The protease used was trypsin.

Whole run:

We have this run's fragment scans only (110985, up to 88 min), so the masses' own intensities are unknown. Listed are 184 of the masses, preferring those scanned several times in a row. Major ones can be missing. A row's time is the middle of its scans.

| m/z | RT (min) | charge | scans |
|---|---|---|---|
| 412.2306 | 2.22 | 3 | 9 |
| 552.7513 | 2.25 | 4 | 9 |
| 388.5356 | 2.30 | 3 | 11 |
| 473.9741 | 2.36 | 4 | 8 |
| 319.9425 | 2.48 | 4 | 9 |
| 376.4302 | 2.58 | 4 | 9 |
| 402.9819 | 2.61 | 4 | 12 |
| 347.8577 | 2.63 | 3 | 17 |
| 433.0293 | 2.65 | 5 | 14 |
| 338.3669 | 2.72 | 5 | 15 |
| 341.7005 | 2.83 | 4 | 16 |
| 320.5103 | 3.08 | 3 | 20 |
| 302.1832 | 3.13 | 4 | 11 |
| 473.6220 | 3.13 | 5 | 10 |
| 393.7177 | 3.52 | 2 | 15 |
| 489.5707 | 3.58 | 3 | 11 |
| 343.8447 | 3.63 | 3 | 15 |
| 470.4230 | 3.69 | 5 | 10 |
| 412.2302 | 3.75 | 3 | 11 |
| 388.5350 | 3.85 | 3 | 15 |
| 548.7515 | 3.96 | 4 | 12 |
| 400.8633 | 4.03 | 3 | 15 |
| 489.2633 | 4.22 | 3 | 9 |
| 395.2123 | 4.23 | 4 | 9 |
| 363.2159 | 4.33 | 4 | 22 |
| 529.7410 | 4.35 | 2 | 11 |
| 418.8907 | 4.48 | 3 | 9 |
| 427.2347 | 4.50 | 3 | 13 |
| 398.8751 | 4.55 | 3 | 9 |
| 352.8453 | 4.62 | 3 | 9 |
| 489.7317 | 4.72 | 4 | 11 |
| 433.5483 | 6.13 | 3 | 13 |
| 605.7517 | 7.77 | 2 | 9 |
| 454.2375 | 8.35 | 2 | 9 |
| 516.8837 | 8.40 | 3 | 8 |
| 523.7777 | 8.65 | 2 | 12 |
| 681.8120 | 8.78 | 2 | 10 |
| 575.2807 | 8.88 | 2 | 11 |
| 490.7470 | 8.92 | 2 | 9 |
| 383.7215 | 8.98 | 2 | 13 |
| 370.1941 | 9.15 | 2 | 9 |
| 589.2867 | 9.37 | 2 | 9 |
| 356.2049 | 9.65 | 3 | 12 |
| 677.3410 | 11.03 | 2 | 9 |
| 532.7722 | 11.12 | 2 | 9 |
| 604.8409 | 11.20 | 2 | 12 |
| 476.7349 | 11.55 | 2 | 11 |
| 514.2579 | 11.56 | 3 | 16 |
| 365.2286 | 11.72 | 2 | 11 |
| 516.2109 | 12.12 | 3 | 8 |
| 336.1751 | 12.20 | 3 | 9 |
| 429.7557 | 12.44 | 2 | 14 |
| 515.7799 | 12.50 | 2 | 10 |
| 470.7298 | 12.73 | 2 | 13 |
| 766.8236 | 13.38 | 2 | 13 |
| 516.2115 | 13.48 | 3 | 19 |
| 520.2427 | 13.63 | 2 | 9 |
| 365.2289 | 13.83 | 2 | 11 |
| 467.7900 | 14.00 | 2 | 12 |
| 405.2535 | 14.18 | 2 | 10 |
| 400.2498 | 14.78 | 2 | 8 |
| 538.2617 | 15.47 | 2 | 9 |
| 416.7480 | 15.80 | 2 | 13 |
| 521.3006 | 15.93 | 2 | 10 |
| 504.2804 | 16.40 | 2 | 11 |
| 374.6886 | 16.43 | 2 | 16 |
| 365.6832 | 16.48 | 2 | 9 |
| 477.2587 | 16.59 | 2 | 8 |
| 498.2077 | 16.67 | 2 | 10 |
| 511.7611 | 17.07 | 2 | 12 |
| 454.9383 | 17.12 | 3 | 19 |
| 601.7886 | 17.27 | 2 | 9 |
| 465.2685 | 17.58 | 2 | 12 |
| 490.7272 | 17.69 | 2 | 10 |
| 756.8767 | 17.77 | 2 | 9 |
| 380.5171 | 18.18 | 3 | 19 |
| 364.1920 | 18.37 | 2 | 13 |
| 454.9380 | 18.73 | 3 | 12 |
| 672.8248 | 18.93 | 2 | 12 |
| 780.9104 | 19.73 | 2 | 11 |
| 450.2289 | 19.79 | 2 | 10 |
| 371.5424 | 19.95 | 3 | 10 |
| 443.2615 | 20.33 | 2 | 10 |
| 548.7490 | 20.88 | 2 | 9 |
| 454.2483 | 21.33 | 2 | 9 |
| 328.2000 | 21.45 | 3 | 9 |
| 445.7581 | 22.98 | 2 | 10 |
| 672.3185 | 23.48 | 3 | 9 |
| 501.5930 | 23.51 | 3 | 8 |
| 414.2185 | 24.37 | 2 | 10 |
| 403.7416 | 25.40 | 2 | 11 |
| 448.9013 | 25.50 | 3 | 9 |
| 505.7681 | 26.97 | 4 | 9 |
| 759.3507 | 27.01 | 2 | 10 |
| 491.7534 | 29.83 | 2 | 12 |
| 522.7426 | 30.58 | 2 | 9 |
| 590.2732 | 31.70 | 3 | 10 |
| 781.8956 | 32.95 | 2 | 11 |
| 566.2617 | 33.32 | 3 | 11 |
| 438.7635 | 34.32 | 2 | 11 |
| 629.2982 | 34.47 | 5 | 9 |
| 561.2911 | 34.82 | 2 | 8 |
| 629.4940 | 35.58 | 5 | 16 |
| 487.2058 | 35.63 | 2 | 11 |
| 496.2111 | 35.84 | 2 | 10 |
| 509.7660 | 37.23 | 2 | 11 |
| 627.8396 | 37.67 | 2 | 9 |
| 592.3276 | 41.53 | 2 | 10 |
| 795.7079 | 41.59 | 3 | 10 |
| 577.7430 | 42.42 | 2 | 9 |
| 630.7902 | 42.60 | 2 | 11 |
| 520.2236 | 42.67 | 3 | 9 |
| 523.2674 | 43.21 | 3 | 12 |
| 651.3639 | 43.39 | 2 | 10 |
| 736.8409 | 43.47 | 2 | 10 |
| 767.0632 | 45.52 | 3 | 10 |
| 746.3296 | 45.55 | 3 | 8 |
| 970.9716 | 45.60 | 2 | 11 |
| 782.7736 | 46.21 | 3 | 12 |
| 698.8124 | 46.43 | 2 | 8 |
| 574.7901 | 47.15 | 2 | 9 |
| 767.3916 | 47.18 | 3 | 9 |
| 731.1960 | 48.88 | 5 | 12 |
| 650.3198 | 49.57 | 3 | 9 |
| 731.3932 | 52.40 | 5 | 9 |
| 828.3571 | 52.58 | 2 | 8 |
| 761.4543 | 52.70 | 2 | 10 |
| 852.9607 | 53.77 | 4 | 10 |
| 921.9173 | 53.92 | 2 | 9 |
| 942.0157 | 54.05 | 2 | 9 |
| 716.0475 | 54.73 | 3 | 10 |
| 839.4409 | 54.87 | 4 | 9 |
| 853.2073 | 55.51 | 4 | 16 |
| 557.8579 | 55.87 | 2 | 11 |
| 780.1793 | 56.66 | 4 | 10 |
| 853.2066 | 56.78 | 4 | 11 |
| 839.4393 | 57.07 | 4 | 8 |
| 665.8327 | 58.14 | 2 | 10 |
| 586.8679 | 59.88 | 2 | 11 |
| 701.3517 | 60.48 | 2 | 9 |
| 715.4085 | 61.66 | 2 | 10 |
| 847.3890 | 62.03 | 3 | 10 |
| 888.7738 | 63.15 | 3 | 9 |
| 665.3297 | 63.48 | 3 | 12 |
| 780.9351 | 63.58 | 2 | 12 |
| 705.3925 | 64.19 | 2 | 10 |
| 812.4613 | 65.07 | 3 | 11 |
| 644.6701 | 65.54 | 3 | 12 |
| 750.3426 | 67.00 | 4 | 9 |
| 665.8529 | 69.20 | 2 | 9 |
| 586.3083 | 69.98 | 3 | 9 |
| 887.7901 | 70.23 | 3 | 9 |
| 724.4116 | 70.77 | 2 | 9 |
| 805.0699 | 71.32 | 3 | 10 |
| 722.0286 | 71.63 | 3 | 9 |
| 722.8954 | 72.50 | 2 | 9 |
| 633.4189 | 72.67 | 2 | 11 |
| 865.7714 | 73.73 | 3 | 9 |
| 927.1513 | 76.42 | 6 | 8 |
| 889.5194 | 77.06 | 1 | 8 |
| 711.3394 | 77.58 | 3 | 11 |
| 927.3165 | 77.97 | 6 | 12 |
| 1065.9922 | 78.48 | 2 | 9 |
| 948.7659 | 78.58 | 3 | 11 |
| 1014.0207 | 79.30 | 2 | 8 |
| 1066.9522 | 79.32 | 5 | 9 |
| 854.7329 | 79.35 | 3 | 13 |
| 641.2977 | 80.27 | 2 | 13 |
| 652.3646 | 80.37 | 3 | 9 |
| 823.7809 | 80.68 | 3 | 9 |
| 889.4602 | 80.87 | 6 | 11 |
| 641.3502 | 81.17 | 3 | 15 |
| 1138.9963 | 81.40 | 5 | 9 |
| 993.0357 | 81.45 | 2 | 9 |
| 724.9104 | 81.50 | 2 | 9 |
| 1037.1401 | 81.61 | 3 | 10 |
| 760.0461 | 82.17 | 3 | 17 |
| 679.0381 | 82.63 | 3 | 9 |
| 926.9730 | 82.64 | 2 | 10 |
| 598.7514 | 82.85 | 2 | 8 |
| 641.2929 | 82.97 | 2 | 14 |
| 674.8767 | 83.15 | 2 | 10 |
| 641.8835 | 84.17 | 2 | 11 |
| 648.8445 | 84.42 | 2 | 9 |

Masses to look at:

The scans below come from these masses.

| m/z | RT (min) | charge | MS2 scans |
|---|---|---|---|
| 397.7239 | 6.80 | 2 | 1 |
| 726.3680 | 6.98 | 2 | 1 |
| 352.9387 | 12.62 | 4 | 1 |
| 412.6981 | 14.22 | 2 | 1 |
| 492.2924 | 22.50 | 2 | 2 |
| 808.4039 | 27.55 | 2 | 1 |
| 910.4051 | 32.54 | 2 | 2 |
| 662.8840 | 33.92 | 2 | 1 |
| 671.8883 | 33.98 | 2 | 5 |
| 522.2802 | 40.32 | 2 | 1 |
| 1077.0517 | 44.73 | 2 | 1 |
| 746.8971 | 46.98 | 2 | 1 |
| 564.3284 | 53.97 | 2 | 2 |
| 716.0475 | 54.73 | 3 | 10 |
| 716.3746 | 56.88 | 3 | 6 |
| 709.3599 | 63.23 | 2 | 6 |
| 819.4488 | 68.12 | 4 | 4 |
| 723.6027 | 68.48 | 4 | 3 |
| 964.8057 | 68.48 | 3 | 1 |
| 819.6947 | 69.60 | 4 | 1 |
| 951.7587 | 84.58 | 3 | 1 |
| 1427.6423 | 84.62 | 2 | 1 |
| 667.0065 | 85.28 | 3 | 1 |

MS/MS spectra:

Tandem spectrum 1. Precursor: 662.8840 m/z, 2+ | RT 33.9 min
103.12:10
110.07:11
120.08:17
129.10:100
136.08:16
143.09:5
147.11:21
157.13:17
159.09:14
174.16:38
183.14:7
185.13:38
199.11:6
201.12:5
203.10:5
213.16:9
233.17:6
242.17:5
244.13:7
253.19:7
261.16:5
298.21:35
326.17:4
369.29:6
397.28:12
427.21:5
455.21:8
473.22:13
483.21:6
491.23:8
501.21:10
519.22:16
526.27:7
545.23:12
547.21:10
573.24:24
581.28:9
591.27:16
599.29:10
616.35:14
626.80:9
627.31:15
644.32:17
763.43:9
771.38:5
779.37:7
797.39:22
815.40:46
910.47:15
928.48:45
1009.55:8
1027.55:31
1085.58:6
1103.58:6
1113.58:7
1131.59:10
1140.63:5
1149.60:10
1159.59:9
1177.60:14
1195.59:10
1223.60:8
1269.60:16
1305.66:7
Fragment matches: y8 at 815.40 | y9 at 928.48 | b3 at 298.21 | y10 at 1027.55 | y8-H2O at 797.39 | y6 at 627.31 | y9-H2O at 910.47 | b4 at 397.28 | y10-H2O at 1009.55 | y5 at 526.27 | a4 at 369.29 | y11 at 1140.63
Best hit: ALIVLSTTGNT[Dehydrated]PR
Match probability: 0.75
Close rivals: ALIVLSTT[Dehydrated]GNTPR (prob. 0.05)
Positional isomers that this scan does not fully resolve.

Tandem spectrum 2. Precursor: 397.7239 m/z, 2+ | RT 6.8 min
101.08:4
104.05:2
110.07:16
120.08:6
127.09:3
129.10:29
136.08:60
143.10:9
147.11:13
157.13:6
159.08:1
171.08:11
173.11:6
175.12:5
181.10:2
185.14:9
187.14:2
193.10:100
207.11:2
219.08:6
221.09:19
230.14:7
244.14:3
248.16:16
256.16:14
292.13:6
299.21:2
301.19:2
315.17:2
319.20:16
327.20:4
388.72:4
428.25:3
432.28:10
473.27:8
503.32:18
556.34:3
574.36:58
Fragment matches: a2 at 193.10 | imm Y at 136.08 | y6 at 574.36 | b2 at 221.09 | y5 at 503.32 | y2 at 248.16 | y3 at 319.20 | y1 at 147.11 | y4 at 432.28 | b3 at 292.13 | internal-AALA at 327.20 | p-H2O++ at 388.72 | y6-H2O at 556.34 | y3-H2O at 301.19
Best hit: GYAALATK
Match probability: 0.99

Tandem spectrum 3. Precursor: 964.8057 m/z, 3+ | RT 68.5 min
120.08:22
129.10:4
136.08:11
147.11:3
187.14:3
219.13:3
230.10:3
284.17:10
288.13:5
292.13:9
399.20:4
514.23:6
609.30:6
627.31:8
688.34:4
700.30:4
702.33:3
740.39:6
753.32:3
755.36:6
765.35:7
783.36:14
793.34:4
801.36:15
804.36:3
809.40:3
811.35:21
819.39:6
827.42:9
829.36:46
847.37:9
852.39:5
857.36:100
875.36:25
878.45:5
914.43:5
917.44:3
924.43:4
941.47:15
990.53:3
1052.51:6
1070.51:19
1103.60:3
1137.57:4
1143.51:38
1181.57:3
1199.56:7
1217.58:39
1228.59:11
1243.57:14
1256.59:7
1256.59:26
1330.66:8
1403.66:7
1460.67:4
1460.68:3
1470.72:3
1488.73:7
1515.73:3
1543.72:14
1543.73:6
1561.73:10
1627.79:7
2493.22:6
Fragment matches: y10 at 1217.58 | b11 at 1143.51 | imm F at 120.08 | y9 at 1070.51 | y8 at 941.47 | b15-H2O at 1543.72 | a12 at 1228.59 | imm Y at 136.08 | y2 at 284.17 | b15 at 1561.73 | y7 at 827.42 | b2 at 292.13 | y11 at 1330.66 | y5 at 627.31 | y10-H2O at 1199.56 | y13 at 1488.73 | b13 at 1403.66 | b12 at 1256.59 | y4 at 514.23 | y9-H2O at 1052.51 | b23 at 2493.22 | y10++ at 609.30 | y6 at 740.39 | b8 at 914.43 | b6 at 700.30 | y8-NH3 at 924.43 | y3 at 399.20 | y1-H2O at 129.10 | b14 at 1460.68 | y1 at 147.11 | y13-H2O at 1470.72 | b13++ at 702.33
Best hit: YQVGDHITGGDIFGTIFENSLLDDHK at M+1
Match probability: 0.99

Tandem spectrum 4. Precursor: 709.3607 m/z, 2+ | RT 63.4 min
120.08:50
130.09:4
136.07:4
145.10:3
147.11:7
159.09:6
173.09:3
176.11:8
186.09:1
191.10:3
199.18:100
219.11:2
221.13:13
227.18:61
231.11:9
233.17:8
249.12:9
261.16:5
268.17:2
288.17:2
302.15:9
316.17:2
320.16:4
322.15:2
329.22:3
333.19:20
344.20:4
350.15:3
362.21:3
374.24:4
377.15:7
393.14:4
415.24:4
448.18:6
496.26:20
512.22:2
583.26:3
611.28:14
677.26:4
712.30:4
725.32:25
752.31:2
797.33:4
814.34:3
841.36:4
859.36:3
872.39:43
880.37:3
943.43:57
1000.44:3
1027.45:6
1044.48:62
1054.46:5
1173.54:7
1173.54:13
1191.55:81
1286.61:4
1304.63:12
Fragment matches: a2 at 199.18 | y9 at 1191.55 | y8 at 1044.48 | b2 at 227.18 | y7 at 943.43 | imm F at 120.08 | y6 at 872.39 | y5 at 725.32 | y3 at 496.26 | y2 at 333.19 | y4 at 611.28 | internal-FT-CO at 221.13 | y10 at 1304.63 | internal-FT at 249.12 | internal-FT-H2O at 231.11 | internal-FTA-H2O at 302.15 | internal-LF-CO at 233.17 | y9-H2O at 1173.54 | y1 at 147.11 | internal-FND at 377.15 | internal-AFND at 448.18 | imm W at 159.09 | y8-NH3 at 1027.45 | internal-LF at 261.16 | internal-LFT-H2O at 344.20 | internal-NDY at 393.14 | b3 at 374.24 | internal-FTA at 320.16 | y1-NH3 at 130.09 | y10-H2O at 1286.61 | imm Y at 136.07 | internal-LFT at 362.21 | internal-YW at 350.15 | internal-TA at 173.09 | internal-TA-CO at 145.10 | y2-NH3 at 316.17 | internal-YW-CO at 322.15 | internal-AF at 219.11
Best hit: ILFTAFNDYWK
Match probability: 0.99

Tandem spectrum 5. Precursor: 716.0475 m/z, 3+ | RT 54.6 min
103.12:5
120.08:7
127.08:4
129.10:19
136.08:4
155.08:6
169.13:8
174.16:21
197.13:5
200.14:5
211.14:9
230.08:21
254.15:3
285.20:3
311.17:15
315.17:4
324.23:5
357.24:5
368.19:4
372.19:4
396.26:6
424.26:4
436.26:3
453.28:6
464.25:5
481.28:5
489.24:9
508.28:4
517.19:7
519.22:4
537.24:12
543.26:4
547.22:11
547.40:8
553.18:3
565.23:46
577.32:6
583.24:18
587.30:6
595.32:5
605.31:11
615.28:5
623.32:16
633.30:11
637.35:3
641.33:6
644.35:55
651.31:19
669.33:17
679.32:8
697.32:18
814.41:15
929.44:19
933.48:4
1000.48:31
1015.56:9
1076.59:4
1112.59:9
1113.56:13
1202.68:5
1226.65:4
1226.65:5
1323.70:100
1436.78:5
Fragment matches: y12 at 1323.70 | y9 at 1000.48 | y8 at 929.44 | internal-PVN at 311.17 | y7 at 814.41 | y10 at 1113.56 | y11-NH3++ at 605.31 | b11-H2O at 1015.56 | y11 at 1226.65 | y13 at 1436.78 | internal-IPL at 324.23 | internal-GPVN at 368.19 | internal-PVNI at 424.26 | internal-GPV at 254.15
Best hit: DGGLGPVNIPLIADTNHSLSR
Match probability: 0.90

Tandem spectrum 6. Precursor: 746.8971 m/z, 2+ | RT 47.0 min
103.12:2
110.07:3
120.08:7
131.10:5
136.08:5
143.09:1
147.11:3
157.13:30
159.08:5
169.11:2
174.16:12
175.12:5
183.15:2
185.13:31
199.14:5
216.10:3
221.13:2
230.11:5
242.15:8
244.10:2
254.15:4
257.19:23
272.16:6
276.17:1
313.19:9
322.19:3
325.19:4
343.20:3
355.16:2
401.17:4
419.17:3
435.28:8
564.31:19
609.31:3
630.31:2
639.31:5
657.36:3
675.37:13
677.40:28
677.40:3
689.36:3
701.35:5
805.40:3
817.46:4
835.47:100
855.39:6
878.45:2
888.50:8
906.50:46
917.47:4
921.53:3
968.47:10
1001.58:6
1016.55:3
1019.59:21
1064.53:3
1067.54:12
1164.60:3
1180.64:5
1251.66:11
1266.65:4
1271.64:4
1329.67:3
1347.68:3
Fragment matches: y9 at 1067.54 | y11 at 1251.66 | y8 at 968.47 | b3 at 313.19 | b2 at 242.15 | imm F at 120.08 | y7 at 855.39 | y10 at 1180.64 | y1 at 175.12 | y5 at 639.31 | y2 at 276.17
Best hit: LQAIVLTDSFETR
Match probability: 0.85

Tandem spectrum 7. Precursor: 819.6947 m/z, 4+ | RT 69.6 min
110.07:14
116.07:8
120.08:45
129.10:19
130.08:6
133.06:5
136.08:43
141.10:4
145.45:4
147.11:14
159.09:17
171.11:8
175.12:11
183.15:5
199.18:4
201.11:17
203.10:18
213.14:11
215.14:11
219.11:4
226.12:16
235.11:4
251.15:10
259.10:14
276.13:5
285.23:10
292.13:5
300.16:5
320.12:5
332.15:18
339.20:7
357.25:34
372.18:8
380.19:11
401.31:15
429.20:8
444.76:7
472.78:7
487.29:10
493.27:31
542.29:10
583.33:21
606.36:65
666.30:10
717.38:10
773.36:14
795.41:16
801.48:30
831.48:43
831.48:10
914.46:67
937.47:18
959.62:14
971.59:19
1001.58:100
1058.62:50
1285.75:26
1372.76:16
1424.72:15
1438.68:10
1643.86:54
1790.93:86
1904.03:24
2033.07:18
Fragment matches: b9 at 1001.58 | y17 at 1790.93 | b5 at 606.36 | y16 at 1643.86 | y10 at 1058.62 | imm F at 120.08 | b7 at 831.48 | y3 at 357.25 | b4 at 493.27 | y7 at 801.48 | y12 at 1285.75 | y18 at 1904.03 | y1-H2O at 129.10 | y9 at 971.59 | y19 at 2033.07 | internal-PQ at 226.12 | b12 at 1372.76 | imm H at 110.07 | y1 at 147.11 | b3 at 380.19 | internal-IT at 215.14 | b2 at 251.15 | internal-LG at 171.11 | internal-GIEE at 429.20 | b8++ at 472.78 | internal-LPQ at 339.20 | internal-FGD at 320.12 | internal-GIE at 300.16
Best hit: LHEILPQLGIEEIFGDN[Deamidated]ANLSGITNTKPLK
Match probability: 0.85

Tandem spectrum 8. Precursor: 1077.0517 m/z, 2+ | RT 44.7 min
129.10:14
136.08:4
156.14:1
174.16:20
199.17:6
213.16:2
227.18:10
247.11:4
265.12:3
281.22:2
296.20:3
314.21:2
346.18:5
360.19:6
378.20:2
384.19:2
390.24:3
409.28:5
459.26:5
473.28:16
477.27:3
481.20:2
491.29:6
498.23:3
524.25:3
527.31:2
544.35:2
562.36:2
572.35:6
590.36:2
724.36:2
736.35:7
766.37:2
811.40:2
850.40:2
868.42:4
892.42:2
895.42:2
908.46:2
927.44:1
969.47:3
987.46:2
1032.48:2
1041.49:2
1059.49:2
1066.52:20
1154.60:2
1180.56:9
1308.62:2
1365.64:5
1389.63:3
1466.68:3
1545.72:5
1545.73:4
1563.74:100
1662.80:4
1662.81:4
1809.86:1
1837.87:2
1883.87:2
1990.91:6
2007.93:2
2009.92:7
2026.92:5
Fragment matches: y15 at 1563.74 | y10 at 1066.52 | b4-H2O at 473.28 | b2 at 227.18 | y11 at 1180.56 | b5-H2O at 572.35 | b4 at 491.29 | internal-LYT-H2O at 360.19 | y13 at 1365.64 | imm Y at 136.08 | internal-YT-H2O at 247.11 | y16 at 1662.81 | y8 at 868.42 | y15-H2O at 1545.73 | b3 at 390.24 | y14 at 1466.68 | internal-PTGQN at 498.23 | internal-LYTV at 477.27 | y4 at 524.25 | internal-YT at 265.12 | y9 at 969.47 | y6 at 724.36 | a5 at 562.36 | internal-PTGQ at 384.19 | y12 at 1308.62 | y7 at 811.40 | internal-LYT at 378.20 | y8-H2O at 850.40 | b5 at 590.36
Best hit: LLYTVPTGQNPTGSSLSFDR
Match probability: 0.99

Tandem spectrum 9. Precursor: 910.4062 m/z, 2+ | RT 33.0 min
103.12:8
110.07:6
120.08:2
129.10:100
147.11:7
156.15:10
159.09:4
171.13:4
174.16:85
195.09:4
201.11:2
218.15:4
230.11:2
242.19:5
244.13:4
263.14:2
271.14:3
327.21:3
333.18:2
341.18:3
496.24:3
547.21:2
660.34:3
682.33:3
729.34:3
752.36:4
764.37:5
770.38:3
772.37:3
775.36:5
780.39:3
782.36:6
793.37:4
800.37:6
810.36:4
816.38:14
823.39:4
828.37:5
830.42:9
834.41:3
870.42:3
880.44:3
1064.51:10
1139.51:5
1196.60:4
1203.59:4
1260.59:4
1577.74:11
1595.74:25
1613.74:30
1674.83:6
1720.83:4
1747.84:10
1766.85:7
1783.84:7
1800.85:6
Fragment matches: no ion series assigned
Best hit: not identified

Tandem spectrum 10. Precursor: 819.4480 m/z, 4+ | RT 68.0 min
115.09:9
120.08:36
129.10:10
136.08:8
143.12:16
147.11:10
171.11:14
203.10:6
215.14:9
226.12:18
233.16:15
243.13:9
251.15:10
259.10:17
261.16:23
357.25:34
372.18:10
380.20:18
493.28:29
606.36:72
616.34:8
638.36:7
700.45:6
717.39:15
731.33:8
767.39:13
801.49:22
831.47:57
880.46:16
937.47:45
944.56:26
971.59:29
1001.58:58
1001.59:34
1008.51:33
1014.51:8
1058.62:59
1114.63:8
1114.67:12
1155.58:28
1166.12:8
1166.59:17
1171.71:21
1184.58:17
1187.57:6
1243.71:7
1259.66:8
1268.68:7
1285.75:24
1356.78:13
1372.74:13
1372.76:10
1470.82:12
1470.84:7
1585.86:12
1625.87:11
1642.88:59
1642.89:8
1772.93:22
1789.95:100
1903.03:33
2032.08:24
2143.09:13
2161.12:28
Relative to scan 7, the neutral mass is about 0.99 Da lighter. The peaks in common include scan 7's b9, b12, y1, y3, y7, y9, y10 and y12. Moved by the same mass: that scan's y16 to 1642.88, y17 to 1789.95, y18 to 1903.03, y19 to 2032.08.
Fragment matches: y17 at 1789.95 | b5 at 606.36 | y16 at 1642.88 | y10 at 1058.62 | b9 at 1001.58 | b7 at 831.47 | imm F at 120.08 | y3 at 357.25 | y18 at 1903.03 | b4 at 493.28 | y9 at 971.59 | y20 at 2161.12 | b8 at 944.56 | y12 at 1285.75 | y19 at 2032.08 | internal-IF at 261.16 | y17-NH3 at 1772.93 | y7 at 801.49 | y11 at 1171.71 | b3 at 380.20 | internal-PQ at 226.12 | internal-EE at 259.10 | internal-IF-CO at 233.16 | b12 at 1372.74 | y13 at 1356.78 | y20-H2O at 2143.09 | y14 at 1470.82 | y15 at 1585.86 | b10 at 1114.67 | y16-NH3 at 1625.87 | internal-IEE at 372.18 | y1 at 147.11 | b2 at 251.15 | internal-IT at 215.14 | internal-EI at 243.13 | y22++ at 1166.12 | b11 at 1243.71 | y6 at 700.45
Best hit: LHEILPQLGIEEIFGDNANLSGITNTKPLK
Match probability: 0.99

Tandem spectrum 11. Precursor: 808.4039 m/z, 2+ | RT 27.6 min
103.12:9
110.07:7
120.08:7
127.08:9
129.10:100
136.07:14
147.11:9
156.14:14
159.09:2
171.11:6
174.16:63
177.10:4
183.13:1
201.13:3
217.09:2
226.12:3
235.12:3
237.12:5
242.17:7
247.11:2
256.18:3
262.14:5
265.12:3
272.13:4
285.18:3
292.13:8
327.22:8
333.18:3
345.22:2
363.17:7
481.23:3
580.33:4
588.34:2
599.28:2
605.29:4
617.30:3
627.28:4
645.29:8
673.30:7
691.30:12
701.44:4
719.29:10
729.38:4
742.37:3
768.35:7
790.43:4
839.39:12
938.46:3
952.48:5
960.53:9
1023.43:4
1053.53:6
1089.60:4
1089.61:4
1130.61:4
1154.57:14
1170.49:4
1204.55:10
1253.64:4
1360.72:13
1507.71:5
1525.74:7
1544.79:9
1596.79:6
Fragment matches: y1-H2O at 129.10 | imm Y at 136.07 | y11 at 1154.57 | y8 at 839.39 | b3 at 292.13 | y7 at 768.35 | b4 at 363.17 | y10 at 1053.53 | y9 at 952.48 | y6 at 605.29 | y12 at 1253.64
Best hit: GAYAVTTIAYADSQGK
Match probability: 0.99

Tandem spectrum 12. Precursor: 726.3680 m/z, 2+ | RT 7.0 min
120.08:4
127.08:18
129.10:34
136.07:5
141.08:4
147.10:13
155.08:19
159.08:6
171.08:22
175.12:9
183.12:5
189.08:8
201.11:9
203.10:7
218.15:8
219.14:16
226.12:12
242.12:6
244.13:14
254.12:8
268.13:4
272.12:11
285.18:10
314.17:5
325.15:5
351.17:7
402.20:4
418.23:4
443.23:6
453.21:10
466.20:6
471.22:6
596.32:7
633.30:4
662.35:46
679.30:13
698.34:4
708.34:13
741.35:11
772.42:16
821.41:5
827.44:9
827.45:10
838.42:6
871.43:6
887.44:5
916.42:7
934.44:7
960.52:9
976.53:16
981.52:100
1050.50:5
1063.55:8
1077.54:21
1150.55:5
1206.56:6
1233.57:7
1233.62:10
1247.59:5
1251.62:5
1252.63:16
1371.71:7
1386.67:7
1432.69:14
Fragment matches: y8 at 772.42 | b6 at 679.30 | y2 at 218.15 | b9-H2O at 916.42 | b12 at 1233.57 | y10 at 1050.50 | y9 at 887.44 | y12-H2O at 1247.59 | y12++ at 633.30 | y4 at 418.23
Best hit: KGTNYDPASVAEAK at M+1
Match probability: 0.85

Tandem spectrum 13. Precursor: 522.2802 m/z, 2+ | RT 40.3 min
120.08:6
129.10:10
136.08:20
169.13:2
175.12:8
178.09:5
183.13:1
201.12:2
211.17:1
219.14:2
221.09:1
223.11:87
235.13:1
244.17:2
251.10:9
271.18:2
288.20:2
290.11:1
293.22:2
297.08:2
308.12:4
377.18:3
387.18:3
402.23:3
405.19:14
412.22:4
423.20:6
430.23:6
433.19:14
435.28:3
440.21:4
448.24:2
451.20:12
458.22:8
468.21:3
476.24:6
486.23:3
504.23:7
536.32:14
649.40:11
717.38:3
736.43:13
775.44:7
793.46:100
Fragment matches: y7 at 793.46 | a2 at 223.11 | imm Y at 136.08 | y4 at 536.32 | y6 at 736.43 | y5 at 649.40 | b2 at 251.10 | y1 at 175.12 | y7-H2O at 775.44 | imm F at 120.08 | b3 at 308.12 | y2-NH3 at 271.18 | internal-SL at 201.12 | y2 at 288.20 | b3-H2O at 290.11 | internal-YG at 221.09
Best hit: SYGSLTFLR
Match probability: 0.99

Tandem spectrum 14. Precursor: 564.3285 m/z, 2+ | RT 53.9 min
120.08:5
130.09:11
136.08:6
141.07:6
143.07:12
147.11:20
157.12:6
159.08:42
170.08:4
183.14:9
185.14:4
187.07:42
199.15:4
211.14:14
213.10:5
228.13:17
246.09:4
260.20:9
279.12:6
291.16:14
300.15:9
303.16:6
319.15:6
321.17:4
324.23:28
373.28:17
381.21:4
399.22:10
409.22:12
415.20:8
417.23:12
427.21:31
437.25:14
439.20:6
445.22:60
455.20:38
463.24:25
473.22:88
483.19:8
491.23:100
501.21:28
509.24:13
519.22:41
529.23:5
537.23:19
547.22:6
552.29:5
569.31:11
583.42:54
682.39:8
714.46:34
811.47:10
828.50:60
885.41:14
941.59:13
Fragment matches: y7 at 828.50 | y5 at 583.42 | a2 at 159.08 | b2 at 187.07 | y6 at 714.46 | y1 at 147.11 | y3 at 373.28 | y8 at 941.59 | y1-NH3 at 130.09 | y7-NH3 at 811.47 | b3 at 300.15 | y2 at 260.20
Best hit: DALNMPILIK
Match probability: 0.99

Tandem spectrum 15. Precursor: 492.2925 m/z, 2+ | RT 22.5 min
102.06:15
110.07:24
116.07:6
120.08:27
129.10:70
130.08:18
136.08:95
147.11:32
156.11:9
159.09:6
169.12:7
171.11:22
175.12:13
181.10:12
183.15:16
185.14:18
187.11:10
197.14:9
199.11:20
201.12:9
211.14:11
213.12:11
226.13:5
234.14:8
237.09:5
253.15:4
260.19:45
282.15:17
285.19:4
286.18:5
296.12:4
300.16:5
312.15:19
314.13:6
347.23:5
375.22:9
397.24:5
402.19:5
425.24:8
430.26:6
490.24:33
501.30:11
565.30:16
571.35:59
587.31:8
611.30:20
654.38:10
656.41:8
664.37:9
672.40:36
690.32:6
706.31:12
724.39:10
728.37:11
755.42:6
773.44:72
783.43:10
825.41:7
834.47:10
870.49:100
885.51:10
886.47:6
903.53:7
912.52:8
Fragment matches: y8 at 870.49 | y7 at 773.44 | y1-H2O at 129.10 | y5 at 571.35 | y2 at 260.19 | y6 at 672.40 | y1 at 147.11 | internal-PTTPVD at 611.30 | internal-PVD at 312.15 | a2 at 183.15 | b2 at 211.14 | y6-H2O at 654.38 | b7 at 724.39 | y3 at 375.22 | internal-PVDL at 425.24 | y7-H2O at 755.42 | internal-PTT at 300.16 | y5++ at 286.18
Best hit: IPTTPVDLK
Match probability: 0.99

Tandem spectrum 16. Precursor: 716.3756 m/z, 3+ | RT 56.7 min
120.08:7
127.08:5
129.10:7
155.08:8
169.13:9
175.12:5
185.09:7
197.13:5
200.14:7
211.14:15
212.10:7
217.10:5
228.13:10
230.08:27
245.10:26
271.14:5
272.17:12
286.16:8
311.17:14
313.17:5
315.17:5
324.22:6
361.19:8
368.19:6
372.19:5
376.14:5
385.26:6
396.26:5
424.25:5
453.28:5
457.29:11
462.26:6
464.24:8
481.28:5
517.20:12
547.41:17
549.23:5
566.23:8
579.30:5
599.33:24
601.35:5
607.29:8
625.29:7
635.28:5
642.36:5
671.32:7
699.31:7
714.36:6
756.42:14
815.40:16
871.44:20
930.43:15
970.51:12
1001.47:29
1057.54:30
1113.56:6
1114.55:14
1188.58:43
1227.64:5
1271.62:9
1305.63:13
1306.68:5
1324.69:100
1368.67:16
Compared with scan 5, this peptide measures about 0.98 Da heavier. Moved by the same mass: scan 5's y7 to 815.40, y8 to 930.43, y9 to 1001.47, y10 to 1114.55, y11 to 1227.64.
Fragment matches: y12 at 1324.69 | y9 at 1001.47 | b3 at 230.08 | y5 at 599.33 | y7 at 815.40 | y8 at 930.43 | internal-PVN at 311.17 | y10 at 1114.55 | internal-GGL at 228.13 | y6 at 714.36 | y11 at 1227.64 | y12-H2O at 1306.68 | internal-PVNI at 424.25
Best hit: DGGLGPVNIPLIADTN[Deamidated]HSLSR
Match probability: 0.99

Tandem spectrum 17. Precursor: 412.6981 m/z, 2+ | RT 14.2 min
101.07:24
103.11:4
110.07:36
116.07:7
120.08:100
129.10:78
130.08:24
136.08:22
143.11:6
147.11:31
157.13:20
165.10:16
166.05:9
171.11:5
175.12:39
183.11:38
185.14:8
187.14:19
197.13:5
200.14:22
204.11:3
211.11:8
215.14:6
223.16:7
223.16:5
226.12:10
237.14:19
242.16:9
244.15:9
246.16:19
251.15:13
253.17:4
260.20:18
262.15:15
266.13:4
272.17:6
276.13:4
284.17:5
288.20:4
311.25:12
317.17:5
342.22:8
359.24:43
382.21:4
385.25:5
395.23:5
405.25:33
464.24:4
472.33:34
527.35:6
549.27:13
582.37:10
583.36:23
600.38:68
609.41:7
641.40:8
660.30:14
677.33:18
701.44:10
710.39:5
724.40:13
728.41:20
Fragment matches: imm F at 120.08 | y1 at 175.12 | y2 at 246.16 | y6 at 677.33 | y6-NH3 at 660.30 | y5 at 549.27 | y5-H2O++ at 266.13 | b2 at 276.13
Best hit: FQSESAR
Match probability: 0.30

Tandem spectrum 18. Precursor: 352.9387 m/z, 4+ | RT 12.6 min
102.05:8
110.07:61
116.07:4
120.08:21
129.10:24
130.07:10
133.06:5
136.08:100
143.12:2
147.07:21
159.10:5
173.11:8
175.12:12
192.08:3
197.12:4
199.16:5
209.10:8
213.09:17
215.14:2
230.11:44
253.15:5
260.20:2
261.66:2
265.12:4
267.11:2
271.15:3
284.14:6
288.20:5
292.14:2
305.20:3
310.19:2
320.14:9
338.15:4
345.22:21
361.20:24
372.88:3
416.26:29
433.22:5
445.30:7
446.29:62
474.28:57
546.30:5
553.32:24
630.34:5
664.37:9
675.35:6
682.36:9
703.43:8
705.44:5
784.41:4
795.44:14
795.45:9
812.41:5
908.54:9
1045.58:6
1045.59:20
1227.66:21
Fragment matches: imm Y at 136.08 | imm H at 110.07 | y4 at 416.26 | y5 at 553.32 | y11-H2O at 1227.66 | y3 at 345.22 | y9 at 1045.59 | y1 at 175.12 | y7 at 795.45 | y6 at 682.36 | y8 at 908.54 | internal-EAH-H2O at 320.14 | imm E at 102.05 | internal-AH at 209.10 | y2 at 288.20 | internal-EAH at 338.15 | a2 at 265.12 | y10+++ at 372.88 | internal-EH at 267.11
Best hit: YEAHILEHAGIR
Match probability: 0.99

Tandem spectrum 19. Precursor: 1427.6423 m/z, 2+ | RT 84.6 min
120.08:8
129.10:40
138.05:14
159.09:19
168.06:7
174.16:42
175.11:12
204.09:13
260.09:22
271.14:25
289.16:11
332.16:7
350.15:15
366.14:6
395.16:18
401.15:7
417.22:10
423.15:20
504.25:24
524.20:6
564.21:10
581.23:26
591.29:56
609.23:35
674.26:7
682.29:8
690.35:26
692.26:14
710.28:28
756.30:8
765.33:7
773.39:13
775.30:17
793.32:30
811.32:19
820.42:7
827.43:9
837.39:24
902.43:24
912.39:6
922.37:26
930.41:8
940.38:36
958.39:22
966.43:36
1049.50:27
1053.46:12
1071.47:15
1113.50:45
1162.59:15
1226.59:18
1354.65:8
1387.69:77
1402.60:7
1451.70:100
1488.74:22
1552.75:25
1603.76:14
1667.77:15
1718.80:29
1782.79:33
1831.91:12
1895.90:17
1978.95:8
Fragment matches: y12 at 1451.70 | y12-CH4SO at 1387.69 | y5 at 591.29 | y9 at 1113.50 | y8 at 966.43 | b8-H2O at 940.38 | b5 at 609.23 | y15 at 1782.79 | b7-H2O at 793.32 | y15-CH4SO at 1718.80 | b6 at 710.28 | y9-CH4SO at 1049.50 | a5 at 581.23 | y6 at 690.35 | y13 at 1552.75 | y7 at 837.39 | y8-CH4SO at 902.43 | y4 at 504.25 | b3 at 260.09 | y13-CH4SO at 1488.74 | b8 at 958.39 | b4 at 423.15 | b7 at 811.32 | imm W at 159.09 | a4 at 395.16 | y10 at 1226.59 | y16 at 1895.90 | y14 at 1667.77 | b9 at 1071.47 | y10-CH4SO at 1162.59 | internal-YW at 350.15 | b6-H2O at 692.26 | y7-CH4SO at 773.39 | b9-H2O at 1053.46 | y2 at 289.16 | y3 at 417.22 | y11 at 1354.65 | imm F at 120.08 | y17-CH4SO at 1978.95 | a6 at 682.29 | b12 at 1402.60
Best hit: SGDYWTTFIDDTPQLFEM[Oxidation]VSSQNR at M+1
Match probability: 0.99

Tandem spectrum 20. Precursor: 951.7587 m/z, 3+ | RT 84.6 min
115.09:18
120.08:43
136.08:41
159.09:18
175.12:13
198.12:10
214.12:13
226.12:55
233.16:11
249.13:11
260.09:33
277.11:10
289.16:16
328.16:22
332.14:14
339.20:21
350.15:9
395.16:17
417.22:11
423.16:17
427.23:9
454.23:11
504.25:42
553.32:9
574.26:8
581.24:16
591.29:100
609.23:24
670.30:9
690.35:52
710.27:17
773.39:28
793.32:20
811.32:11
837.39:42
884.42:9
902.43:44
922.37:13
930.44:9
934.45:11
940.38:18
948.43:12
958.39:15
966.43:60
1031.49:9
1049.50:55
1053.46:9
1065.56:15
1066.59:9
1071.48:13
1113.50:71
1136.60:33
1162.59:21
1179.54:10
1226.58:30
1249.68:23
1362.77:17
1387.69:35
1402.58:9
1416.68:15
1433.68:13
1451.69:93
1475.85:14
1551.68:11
Fragment matches: y5 at 591.29 | y12 at 1451.69 | y9 at 1113.50 | y8 at 966.43 | internal-PQ at 226.12 | y9-CH4SO at 1049.50 | y6 at 690.35 | y8-CH4SO at 902.43 | imm F at 120.08 | y4 at 504.25 | y7 at 837.39 | imm Y at 136.08 | y12-CH4SO at 1387.69 | y10 at 1226.58 | y7-CH4SO at 773.39 | b5 at 609.23 | y10-CH4SO at 1162.59 | internal-PQL at 339.20 | b7-H2O at 793.32 | b8-H2O at 940.38 | imm W at 159.09 | b6 at 710.27 | a5 at 581.24 | y2 at 289.16 | b8 at 958.39 | y1 at 175.12 | b9 at 1071.48 | y12-H2O at 1433.68 | y3 at 417.22 | b7 at 811.32 | internal-PQ-CO at 198.12 | b12 at 1402.58 | b9-H2O at 1053.46 | internal-YW at 350.15 | y5-NH3 at 574.26
Best hit: SGDYWTTFIDDTPQLFEM[Oxidation]VSSQNR
Match probability: 0.99
Probably mixed in: VNNVLLIADQLAAISGYK, charge 2, m/z 951.54; its peaks: b3 at 328.16 | y10 at 1065.56 | y11 at 1136.60 | y12 at 1249.68 | y13 at 1362.77 | y14 at 1475.85

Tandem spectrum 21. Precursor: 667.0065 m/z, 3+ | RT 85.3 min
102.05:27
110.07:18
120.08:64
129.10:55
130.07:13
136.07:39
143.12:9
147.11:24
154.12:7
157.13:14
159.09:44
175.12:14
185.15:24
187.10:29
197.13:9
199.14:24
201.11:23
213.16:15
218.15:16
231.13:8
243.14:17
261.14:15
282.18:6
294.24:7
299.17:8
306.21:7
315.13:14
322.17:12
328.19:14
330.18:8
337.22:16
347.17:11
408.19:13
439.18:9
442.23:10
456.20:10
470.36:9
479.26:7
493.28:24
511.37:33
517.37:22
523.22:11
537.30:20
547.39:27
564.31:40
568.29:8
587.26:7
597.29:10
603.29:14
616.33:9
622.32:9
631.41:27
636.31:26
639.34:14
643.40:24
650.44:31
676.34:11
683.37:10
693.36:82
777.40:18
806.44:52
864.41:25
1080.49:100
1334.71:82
Fragment matches: b9 at 1080.49 | y6 at 693.36 | imm F at 120.08 | y7 at 806.44 | y5 at 564.31 | imm Y at 136.07 | imm E at 102.05 | b5 at 636.31 | b7 at 864.41 | y4 at 493.28 | y1 at 147.11 | y2 at 218.15 | internal-PYF at 408.19 | internal-AFQ at 347.17 | internal-PYFD at 523.22
Best hit: IPYFDLDTDILEAFQAK
Match probability: 0.99

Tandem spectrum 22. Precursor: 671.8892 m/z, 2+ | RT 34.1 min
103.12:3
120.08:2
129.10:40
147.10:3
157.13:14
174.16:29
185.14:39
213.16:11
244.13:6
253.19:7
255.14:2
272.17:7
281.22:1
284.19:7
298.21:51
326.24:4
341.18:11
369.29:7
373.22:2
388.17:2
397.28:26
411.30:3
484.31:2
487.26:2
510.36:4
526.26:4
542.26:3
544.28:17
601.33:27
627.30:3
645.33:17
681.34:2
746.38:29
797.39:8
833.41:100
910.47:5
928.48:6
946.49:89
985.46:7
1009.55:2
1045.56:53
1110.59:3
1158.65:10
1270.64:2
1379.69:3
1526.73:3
Fragment matches: y8 at 833.41 | y9 at 946.49 | y10 at 1045.56 | b3 at 298.21 | y7 at 746.38 | b4 at 397.28 | y5 at 544.28 | y6 at 645.33 | a2 at 157.13 | internal-IV at 213.16 | y11 at 1158.65 | a4 at 369.29 | y2 at 272.17 | y9-H2O at 928.48 | internal-LIV at 326.24 | b5 at 510.36 | y3 at 373.22 | y4 at 487.26 | y2-NH3 at 255.14
Best hit: ALIVLSTTGNTPR
Match probability: 0.99

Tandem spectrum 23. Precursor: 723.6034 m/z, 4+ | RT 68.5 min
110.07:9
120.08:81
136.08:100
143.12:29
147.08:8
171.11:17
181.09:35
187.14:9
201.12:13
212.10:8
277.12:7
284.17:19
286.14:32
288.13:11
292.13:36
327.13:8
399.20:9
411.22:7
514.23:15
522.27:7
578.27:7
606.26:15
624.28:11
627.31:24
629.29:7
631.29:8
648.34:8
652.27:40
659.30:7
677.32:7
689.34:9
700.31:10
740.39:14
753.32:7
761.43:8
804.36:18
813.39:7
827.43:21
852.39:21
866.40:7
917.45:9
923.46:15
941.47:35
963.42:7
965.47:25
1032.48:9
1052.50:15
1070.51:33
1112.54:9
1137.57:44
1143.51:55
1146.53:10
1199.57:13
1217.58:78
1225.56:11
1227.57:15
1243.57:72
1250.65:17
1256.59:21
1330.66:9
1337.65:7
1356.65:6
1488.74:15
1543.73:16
Fragment matches: imm Y at 136.08 | imm F at 120.08 | y10 at 1217.58 | b11 at 1143.51 | b2 at 292.13 | y8 at 941.47 | y9 at 1070.51 | y5 at 627.31 | b12 at 1256.59 | y7 at 827.43 | b15-H2O at 1543.73 | y9-H2O at 1052.50 | y8-H2O at 923.46 | y4 at 514.23 | y13 at 1488.74 | y6 at 740.39 | y10-H2O at 1199.57 | internal-SL at 201.12 | b6 at 700.31 | imm H at 110.07 | y3 at 399.20 | y11 at 1330.66 | b7 at 813.39
Best hit: YQVGDHITGGDIFGTIFENSLLDDHK
Match probability: 0.99
Probably mixed in: GLDIPNVTHVINFDLPNDIDDYVHR, charge 4, m/z 723.61; its peaks: b2 at 171.11 | b3 at 286.14 | y5 at 689.34 | y6 at 804.36 | y7 at 917.45 | y8 at 1032.48 | y10 at 1243.57 | y11 at 1356.65

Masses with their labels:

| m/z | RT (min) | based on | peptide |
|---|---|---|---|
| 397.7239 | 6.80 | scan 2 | GYAALATK |
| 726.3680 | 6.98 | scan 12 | KGTNYDPASVAEAK at M+1 |
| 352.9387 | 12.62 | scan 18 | YEAHILEHAGIR |
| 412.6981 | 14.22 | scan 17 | FQSESAR (only a guess) |
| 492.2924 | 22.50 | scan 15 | IPTTPVDLK |
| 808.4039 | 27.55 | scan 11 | GAYAVTTIAYADSQGK |
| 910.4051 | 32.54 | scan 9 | not assigned |
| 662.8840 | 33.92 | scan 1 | ALIVLSTTGNT[Dehydrated]PR (site uncertain) |
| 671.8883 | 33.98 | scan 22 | ALIVLSTTGNTPR |
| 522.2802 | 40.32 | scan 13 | SYGSLTFLR |
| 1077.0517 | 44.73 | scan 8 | LLYTVPTGQNPTGSSLSFDR |
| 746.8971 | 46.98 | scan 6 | LQAIVLTDSFETR |
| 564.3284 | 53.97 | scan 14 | DALNMPILIK |
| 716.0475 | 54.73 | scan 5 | DGGLGPVNIPLIADTNHSLSR |
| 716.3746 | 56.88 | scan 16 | DGGLGPVNIPLIADTN[Deamidated]HSLSR |
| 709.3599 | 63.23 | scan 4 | ILFTAFNDYWK |
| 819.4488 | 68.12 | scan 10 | LHEILPQLGIEEIFGDNANLSGITNTKPLK |
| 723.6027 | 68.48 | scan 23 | YQVGDHITGGDIFGTIFENSLLDDHK |
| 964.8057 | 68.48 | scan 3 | YQVGDHITGGDIFGTIFENSLLDDHK at M+1 |
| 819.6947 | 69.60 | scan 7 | LHEILPQLGIEEIFGDN[Deamidated]ANLSGITNTKPLK |
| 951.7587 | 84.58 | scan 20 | SGDYWTTFIDDTPQLFEM[Oxidation]VSSQNR |
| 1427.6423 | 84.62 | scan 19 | SGDYWTTFIDDTPQLFEM[Oxidation]VSSQNR at M+1 |
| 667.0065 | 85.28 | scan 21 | IPYFDLDTDILEAFQAK |